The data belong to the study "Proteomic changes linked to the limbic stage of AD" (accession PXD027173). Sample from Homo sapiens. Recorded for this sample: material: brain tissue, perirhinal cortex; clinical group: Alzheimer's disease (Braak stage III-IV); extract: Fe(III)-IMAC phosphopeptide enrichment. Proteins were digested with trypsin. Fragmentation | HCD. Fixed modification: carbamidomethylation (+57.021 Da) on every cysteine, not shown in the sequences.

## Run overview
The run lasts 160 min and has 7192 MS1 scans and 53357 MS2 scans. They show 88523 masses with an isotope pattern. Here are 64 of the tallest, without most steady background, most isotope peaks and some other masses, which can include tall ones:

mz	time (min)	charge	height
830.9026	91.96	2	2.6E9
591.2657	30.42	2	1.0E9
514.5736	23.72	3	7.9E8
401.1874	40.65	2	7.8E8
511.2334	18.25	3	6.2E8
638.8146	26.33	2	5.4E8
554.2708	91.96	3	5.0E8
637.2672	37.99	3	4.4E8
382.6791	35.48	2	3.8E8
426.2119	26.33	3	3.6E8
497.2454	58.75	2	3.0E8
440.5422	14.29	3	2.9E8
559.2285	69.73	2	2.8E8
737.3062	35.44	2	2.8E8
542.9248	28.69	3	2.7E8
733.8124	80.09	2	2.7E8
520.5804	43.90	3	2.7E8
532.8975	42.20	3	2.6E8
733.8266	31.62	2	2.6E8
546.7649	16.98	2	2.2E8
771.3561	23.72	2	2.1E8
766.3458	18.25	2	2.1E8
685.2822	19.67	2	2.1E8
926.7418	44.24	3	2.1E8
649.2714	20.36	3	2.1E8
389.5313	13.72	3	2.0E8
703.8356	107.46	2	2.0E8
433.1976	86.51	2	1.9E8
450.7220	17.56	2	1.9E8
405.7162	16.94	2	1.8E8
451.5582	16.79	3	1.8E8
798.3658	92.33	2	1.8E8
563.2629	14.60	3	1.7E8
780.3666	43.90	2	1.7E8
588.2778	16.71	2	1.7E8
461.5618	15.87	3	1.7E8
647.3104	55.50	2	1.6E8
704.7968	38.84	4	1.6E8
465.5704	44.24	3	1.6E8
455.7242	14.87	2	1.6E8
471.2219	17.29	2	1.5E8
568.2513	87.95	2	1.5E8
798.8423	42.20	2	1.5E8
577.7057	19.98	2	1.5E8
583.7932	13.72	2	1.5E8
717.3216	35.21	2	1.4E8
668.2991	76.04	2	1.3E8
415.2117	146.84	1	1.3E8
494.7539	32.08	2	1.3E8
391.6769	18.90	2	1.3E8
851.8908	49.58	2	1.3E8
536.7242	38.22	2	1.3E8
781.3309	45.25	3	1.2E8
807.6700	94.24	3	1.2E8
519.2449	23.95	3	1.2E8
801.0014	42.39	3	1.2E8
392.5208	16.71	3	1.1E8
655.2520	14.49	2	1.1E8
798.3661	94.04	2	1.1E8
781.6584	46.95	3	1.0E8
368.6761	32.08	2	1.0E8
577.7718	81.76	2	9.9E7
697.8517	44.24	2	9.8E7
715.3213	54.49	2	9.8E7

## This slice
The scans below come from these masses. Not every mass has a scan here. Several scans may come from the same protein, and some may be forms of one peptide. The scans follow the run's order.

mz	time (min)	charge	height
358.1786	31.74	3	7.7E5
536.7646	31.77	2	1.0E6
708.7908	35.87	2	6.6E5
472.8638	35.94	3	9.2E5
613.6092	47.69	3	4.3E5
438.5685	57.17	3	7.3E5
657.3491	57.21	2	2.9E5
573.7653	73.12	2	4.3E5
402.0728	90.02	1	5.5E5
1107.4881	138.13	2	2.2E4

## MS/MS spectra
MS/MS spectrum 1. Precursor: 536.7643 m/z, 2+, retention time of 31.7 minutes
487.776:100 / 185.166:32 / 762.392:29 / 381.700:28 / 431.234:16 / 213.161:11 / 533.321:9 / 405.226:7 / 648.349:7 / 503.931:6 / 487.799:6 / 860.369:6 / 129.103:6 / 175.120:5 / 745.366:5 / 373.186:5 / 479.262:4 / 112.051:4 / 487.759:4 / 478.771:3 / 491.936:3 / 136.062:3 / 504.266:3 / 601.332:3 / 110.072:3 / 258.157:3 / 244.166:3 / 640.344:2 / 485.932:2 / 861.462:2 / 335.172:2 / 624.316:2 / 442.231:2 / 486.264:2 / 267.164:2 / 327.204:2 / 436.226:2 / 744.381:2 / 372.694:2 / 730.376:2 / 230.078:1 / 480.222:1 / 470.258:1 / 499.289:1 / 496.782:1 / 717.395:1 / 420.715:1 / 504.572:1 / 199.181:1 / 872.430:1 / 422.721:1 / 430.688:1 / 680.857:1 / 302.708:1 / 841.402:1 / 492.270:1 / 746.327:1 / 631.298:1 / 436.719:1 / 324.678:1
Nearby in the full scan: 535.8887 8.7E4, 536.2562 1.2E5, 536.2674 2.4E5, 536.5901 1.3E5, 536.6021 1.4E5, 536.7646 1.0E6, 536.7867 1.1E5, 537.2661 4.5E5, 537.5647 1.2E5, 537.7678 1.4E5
Call: LVNDKFT(ph)R
Reliability: secure
Fragment assignments: 487.776 (precursor-98^2) | 185.166 (a2) | 762.392 (y6-98) | 381.700 (y6-98^2) | 431.234 (y7-98^2) | 213.161 (b2) | 533.321 (y4-98) | 405.226 (y3-98) | 648.349 (y5-98) | 860.369 (y6) | 175.120 (y1) | 258.157 (y2-98) | 861.462 (y7-98) | 442.231 (b4) | 267.164 (y4-98^2) | 327.204 (b3) | 230.078 (int ND) | 480.222 (y7^2) | 717.395 (b6) | 430.688 (y6^2) | 746.327 (y5) | 631.298 (y4) | 324.678 (y5-98^2)

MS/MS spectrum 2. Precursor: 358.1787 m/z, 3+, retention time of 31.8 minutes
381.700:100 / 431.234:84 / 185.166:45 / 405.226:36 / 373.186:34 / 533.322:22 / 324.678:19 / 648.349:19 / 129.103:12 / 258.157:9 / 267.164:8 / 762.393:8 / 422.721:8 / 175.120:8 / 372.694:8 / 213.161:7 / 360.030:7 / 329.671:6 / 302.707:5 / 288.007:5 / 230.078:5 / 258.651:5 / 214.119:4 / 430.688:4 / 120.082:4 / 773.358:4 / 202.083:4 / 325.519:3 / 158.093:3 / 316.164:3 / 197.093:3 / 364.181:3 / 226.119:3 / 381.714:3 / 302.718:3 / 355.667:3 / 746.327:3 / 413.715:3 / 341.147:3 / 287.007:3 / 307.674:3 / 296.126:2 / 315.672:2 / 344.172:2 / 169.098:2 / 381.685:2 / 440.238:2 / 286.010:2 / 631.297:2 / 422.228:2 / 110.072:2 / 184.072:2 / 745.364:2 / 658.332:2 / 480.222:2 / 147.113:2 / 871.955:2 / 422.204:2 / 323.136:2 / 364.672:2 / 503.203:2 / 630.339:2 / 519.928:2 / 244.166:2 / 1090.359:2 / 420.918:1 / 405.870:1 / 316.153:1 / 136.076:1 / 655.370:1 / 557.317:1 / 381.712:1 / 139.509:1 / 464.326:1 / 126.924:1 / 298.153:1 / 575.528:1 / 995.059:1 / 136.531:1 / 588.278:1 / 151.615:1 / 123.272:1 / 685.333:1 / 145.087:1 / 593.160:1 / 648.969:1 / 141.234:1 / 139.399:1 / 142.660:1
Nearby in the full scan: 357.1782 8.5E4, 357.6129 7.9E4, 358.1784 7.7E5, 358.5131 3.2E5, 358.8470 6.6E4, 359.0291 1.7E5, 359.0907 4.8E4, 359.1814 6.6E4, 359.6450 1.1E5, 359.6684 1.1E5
Same neutral mass as scan 1, at another charge and at about the same time. The peaks in common include scan 1's b2, y1, y4, y5, y6^2 and y7^2.
Call: LVNDKFT(ph)R
Reliability: secure
Fragment assignments: 381.700 (y6-98^2) | 431.234 (y7-98^2) | 185.166 (a2) | 405.226 (y3-98) | 533.322 (y4-98) | 324.678 (y5-98^2) | 648.349 (y5-98) | 258.157 (y2-98) | 267.164 (y4-98^2) | 762.393 (y6-98) | 175.120 (y1) | 213.161 (b2) | 230.078 (int ND) | 214.119 (int VN) | 430.688 (y6^2) | 120.082 (imm F) | 202.083 (int ND-28) | 325.519 (precursor-98^3) | 158.093 (y1-17) | 746.327 (y5) | 631.297 (y4) | 480.222 (y7^2) | 503.203 (y3) | 316.153 (y4^2)

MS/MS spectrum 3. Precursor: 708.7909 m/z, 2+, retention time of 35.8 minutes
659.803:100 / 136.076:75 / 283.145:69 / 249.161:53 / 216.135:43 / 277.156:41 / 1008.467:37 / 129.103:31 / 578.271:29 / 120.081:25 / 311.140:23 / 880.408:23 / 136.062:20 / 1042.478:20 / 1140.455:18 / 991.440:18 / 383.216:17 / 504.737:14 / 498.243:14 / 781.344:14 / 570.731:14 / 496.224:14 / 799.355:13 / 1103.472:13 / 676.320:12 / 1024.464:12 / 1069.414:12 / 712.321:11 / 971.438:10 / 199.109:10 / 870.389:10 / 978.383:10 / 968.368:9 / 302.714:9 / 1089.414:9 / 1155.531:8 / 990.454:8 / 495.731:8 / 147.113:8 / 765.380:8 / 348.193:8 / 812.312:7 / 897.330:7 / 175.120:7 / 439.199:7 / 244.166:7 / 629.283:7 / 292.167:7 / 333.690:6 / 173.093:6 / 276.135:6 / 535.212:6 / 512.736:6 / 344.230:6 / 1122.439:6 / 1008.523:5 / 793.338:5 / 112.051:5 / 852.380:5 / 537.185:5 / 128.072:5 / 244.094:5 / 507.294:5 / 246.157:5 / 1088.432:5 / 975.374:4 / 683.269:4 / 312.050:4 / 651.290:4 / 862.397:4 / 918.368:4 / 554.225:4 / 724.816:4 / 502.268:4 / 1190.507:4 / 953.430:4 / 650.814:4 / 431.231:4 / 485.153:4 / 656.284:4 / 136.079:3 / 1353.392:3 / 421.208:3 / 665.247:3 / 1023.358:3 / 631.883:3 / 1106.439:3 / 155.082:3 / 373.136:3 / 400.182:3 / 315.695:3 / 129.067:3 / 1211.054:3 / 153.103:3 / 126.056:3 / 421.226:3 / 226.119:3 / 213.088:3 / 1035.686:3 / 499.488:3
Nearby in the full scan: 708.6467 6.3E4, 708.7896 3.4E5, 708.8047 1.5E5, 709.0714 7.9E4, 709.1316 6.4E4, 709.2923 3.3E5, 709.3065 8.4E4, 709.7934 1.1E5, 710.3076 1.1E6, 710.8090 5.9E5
Call: YFQDEEYKS(ph)K
Reliability: secure
Fragment assignments: 659.803 (precursor-98^2) | 136.076 (imm Y) | 283.145 (a2) | 216.135 (y2-98) | 1008.467 (y8-98) | 129.103 (y1-18) | 578.271 (y9-98^2) | 120.081 (imm F) | 311.140 (b2) | 880.408 (y7-98) | 504.737 (y8-98^2) | 1103.472 (b8) | 978.383 (y7) | 1089.414 (y8-17) | 1155.531 (y9-98) | 147.113 (y1) | 765.380 (y6-98) | 812.312 (b6) | 439.199 (b3) | 292.167 (int YK) | 276.135 (int FQ) | 344.230 (y3-98) | 537.185 (int DEEY) | 244.094 (int QD) | 507.294 (y4-98) | 1088.432 (y8-18) | 975.374 (b7) | 683.269 (b5) | 554.225 (b4) | 421.208 (int EYK) | 1106.439 (y8) | 373.136 (int QDE)

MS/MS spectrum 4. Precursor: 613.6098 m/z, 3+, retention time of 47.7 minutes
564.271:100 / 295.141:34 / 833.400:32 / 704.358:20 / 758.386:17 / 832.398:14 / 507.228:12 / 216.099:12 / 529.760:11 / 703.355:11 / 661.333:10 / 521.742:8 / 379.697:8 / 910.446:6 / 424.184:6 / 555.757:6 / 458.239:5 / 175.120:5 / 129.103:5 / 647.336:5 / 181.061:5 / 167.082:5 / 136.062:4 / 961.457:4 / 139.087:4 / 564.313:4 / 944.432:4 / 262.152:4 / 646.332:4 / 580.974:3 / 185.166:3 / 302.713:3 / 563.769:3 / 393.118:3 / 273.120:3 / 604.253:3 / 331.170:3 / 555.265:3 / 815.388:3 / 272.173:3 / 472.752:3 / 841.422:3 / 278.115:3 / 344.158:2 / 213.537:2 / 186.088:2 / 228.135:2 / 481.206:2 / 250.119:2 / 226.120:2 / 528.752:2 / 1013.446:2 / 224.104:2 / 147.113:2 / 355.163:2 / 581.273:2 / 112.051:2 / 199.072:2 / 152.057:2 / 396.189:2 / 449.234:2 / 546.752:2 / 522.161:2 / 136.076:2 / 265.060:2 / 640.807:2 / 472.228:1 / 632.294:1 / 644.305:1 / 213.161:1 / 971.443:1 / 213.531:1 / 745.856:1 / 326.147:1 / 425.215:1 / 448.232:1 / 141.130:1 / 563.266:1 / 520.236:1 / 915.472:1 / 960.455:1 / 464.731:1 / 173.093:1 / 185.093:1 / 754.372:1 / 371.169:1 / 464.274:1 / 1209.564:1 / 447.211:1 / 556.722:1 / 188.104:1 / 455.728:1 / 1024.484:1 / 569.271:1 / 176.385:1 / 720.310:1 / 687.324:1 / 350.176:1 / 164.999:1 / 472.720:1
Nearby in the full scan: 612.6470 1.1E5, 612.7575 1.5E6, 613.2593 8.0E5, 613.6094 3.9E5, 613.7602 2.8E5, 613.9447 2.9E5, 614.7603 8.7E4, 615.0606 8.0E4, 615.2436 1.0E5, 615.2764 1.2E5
Call: SQGAVANANST(ph)PPPYER
Reliability: favoured
Alternative assignments: SQGAVANANS(ph)TPPPYER (outside chance)
Fragment assignments, assuming the first: 758.386 (y6) | 216.099 (b2) | 661.333 (y5) | 379.697 (y6^2) | 175.120 (y1) | 273.120 (b3) | 331.170 (y5^2) | 841.422 (y7-98) | 344.158 (b4) | 228.135 (int GAV) | 199.072 (b2-17) | 136.076 (imm Y) | 644.305 (y5-17) | 326.147 (b4-18) | 425.215 (b5-18) | 464.731 (y8-98^2) | 371.169 (int ANAN) | 188.104 (a2)

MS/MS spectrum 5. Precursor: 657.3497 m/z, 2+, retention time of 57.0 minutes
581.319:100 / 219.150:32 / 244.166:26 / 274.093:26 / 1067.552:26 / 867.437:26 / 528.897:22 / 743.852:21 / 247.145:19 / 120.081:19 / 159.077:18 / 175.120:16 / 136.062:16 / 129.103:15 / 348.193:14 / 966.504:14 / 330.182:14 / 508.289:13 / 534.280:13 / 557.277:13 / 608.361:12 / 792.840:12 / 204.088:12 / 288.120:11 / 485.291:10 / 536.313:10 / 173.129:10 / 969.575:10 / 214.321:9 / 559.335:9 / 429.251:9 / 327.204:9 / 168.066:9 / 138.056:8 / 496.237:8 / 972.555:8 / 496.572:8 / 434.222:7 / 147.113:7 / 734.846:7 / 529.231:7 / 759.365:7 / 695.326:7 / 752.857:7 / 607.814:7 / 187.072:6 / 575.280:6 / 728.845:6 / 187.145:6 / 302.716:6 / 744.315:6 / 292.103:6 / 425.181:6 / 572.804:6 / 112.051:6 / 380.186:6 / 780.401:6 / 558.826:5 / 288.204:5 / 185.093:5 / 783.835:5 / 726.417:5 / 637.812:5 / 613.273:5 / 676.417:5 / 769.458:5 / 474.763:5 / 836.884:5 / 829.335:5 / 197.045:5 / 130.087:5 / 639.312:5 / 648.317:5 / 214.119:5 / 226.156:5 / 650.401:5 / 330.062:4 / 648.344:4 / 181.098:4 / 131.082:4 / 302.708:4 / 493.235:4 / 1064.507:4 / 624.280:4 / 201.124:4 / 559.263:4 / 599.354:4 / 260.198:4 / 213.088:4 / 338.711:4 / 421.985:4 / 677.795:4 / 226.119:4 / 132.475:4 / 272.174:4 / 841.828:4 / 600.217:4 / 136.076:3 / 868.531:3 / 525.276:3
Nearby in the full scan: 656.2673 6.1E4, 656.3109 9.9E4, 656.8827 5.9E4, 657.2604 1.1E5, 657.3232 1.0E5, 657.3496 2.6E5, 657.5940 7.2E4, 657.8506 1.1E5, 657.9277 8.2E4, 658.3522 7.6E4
Call: VFTVSNIKT(ph)PK
Reliability: secure
Fragment assignments: 219.150 (a2) | 244.166 (y2) | 1067.552 (y9) | 867.437 (y7) | 247.145 (b2) | 120.081 (imm F) | 129.103 (y1-18) | 348.193 (b3) | 966.504 (y8) | 330.182 (b3-18) | 534.280 (y9^2) | 608.361 (precursor-98^2) | 485.291 (y9-98^2) | 969.575 (y9-98) | 429.251 (b4-18) | 327.204 (y3-98) | 972.555 (b9-98) | 434.222 (y7^2) | 147.113 (y1) | 607.814 (y10^2) | 425.181 (y3) | 780.401 (y6) | 558.826 (y10-98^2) | 769.458 (y7-98) | 130.087 (y1-17) | 226.156 (y2-18) | 868.531 (y8-98) | 525.276 (y9-18^2)

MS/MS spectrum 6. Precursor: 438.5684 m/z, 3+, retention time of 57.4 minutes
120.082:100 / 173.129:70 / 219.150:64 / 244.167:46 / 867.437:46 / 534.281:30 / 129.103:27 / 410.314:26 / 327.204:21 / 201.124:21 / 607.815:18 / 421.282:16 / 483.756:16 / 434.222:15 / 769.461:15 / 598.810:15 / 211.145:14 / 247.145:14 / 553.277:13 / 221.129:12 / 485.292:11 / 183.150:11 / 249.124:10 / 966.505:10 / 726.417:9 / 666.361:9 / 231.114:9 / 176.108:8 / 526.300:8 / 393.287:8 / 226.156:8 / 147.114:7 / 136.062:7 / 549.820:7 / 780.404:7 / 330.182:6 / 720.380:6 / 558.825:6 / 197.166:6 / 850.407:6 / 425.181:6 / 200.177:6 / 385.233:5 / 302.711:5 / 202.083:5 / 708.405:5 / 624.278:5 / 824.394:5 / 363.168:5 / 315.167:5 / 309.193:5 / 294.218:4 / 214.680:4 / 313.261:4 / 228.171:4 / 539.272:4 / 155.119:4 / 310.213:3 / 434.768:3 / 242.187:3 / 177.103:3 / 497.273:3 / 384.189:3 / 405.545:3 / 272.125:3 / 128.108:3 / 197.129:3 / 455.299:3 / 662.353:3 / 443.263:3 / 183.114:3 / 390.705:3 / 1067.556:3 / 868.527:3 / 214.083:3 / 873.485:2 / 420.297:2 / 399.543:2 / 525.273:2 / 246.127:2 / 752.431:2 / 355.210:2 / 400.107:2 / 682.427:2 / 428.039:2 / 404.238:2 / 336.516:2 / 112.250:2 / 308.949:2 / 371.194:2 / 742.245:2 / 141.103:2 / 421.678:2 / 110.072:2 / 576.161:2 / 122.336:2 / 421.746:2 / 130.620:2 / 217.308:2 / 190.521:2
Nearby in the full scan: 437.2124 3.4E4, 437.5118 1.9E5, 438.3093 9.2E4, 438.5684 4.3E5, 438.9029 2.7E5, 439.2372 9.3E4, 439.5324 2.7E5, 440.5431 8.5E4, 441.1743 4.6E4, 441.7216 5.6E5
The same neutral mass as scan 5, in a different charge state and at about the same time. Recurring here: that scan's y3, y6, y7, y7^2, y8, y9, y9^2 and y10^2.
Call: VFTVSNIKT(ph)PK
Reliability: secure
Fragment assignments: 120.082 (imm F) | 173.129 (int TV-28) | 219.150 (a2) | 244.167 (y2) | 867.437 (y7) | 534.281 (y9^2) | 129.103 (y1-18) | 327.204 (y3-98) | 201.124 (int TV) | 607.815 (y10^2) | 483.756 (y8^2) | 434.222 (y7^2) | 769.461 (y7-98) | 598.810 (y10-18^2) | 247.145 (b2) | 553.277 (y4) | 221.129 (int FT-28) | 485.292 (y9-98^2) | 249.124 (int FT) | 966.505 (y8) | 666.361 (y5) | 231.114 (int FT-18) | 226.156 (y2-18) | 147.114 (y1) | 780.404 (y6) | 330.182 (b3-18) | 558.825 (y10-98^2) | 850.407 (y7-17) | 425.181 (y3) | 385.233 (y7-98^2) | 202.083 (int SN) | 315.167 (int SNI) | 434.768 (y8-98^2) | 242.187 (int IK) | 405.545 (y10^3) | 455.299 (y4-98) | 443.263 (int SNIK) | 183.114 (int TV-18) | 390.705 (y6^2) | 1067.556 (y9) | 868.527 (y8-98) | 525.273 (y9-18^2) | 682.427 (y6-98)

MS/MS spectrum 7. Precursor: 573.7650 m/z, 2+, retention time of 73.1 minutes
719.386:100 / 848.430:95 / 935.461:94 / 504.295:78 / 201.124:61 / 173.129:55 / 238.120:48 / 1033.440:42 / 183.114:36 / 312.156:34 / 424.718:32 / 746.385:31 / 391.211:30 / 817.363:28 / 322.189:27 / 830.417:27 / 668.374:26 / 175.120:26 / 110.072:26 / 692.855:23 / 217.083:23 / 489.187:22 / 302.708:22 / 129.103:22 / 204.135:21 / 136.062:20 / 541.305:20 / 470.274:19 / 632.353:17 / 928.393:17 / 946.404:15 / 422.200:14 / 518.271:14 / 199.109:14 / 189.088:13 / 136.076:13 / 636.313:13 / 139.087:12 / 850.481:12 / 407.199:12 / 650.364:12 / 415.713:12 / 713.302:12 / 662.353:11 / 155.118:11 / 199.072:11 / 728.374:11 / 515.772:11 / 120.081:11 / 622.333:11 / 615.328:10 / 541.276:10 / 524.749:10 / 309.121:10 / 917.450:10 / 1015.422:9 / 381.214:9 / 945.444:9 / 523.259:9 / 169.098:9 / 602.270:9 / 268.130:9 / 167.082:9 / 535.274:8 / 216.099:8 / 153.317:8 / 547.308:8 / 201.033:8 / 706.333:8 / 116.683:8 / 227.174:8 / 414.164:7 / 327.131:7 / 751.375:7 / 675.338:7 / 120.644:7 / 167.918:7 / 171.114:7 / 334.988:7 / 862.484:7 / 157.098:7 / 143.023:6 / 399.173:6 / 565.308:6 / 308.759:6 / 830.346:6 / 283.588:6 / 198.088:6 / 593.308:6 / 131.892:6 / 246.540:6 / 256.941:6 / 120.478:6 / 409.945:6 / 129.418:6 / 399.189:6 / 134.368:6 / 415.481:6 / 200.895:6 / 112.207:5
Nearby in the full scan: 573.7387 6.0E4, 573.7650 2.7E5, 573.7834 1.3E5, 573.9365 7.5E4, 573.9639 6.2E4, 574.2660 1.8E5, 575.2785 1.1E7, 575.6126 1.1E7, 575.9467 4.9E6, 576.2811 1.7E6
Call: LSESQLS(ph)FR
Reliability: secure
Fragment assignments: 719.386 (y6-98) | 848.430 (y7-98) | 935.461 (y8-98) | 504.295 (y4-98) | 201.124 (b2) | 173.129 (a2) | 1033.440 (y8) | 183.114 (b2-18) | 312.156 (b3-18) | 424.718 (y7-98^2) | 391.211 (y3-98) | 817.363 (y6) | 322.189 (y2) | 175.120 (y1) | 217.083 (int SE) | 489.187 (y3) | 632.353 (y5-98) | 928.393 (y7-18) | 946.404 (y7) | 189.088 (int SE-28) | 713.302 (y5-17) | 199.072 (int SE-18) | 120.081 (imm F) | 1015.422 (y8-18) | 602.270 (y4) | 216.099 (int SQ) | 198.088 (int SQ-18) | 399.189 (b4-18)

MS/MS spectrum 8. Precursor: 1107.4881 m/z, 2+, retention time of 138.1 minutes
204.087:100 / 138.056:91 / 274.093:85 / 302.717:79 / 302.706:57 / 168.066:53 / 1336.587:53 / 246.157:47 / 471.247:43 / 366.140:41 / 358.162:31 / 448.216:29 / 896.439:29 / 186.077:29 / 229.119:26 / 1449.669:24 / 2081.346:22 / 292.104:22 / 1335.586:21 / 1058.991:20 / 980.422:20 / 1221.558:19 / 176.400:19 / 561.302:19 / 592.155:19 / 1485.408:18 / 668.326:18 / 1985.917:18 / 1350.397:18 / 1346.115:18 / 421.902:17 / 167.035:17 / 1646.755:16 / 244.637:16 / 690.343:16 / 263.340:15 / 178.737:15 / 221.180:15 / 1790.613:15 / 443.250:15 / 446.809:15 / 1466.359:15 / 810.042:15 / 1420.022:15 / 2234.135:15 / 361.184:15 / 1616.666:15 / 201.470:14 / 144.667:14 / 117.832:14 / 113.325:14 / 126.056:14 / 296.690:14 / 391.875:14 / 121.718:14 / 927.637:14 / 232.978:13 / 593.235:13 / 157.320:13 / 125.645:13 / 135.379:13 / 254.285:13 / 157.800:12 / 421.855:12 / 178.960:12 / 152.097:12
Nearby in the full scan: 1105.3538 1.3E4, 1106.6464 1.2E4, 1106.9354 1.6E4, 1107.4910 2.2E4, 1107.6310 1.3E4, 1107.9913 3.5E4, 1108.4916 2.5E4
Call: (ac)-SLDIQS(ph)LDIQCEELSDAR
Reliability: secure
Fragment assignments: 246.157 (y2) | 471.247 (b4) | 358.162 (b3) | 448.216 (y4) | 896.439 (b8-98) | 1335.586 (y11) | 561.302 (y5) | 668.326 (b6-98) | 690.343 (y6) | 443.250 (a4) | 361.184 (y3)

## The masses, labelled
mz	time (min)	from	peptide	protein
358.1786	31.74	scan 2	LVNDKFT(ph)R	SV2B
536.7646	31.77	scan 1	LVNDKFT(ph)R	SV2B
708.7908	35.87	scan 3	YFQDEEYKS(ph)K	SV2B
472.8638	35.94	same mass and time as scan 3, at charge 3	YFQDEEYKS(ph)K	SV2B
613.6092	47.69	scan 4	SQGAVANANST(ph)PPPYER (site uncertain)	RBM14
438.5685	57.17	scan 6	VFTVSNIKT(ph)PK	SV2B
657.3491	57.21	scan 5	VFTVSNIKT(ph)PK	SV2B
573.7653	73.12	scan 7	LSESQLS(ph)FR	RBM14
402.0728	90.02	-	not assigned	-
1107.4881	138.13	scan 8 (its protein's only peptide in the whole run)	(ac)-SLDIQS(ph)LDIQCEELSDAR	RNH1 (rests on one peptide)

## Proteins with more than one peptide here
- Scans 1, 2, 3, 5 and 6: 3 peptides of Synaptic vesicle glycoprotein 2B (SV2B, Q7L1I2). These scans cover residues 334-344, 417-426 and 454-461 of its 683 residues.
- Scans 4 and 7: 2 peptides of RNA-binding protein 14 (RBM14, Q96PK6). These scans cover residues 562-578 and 617-625 of its 669 residues.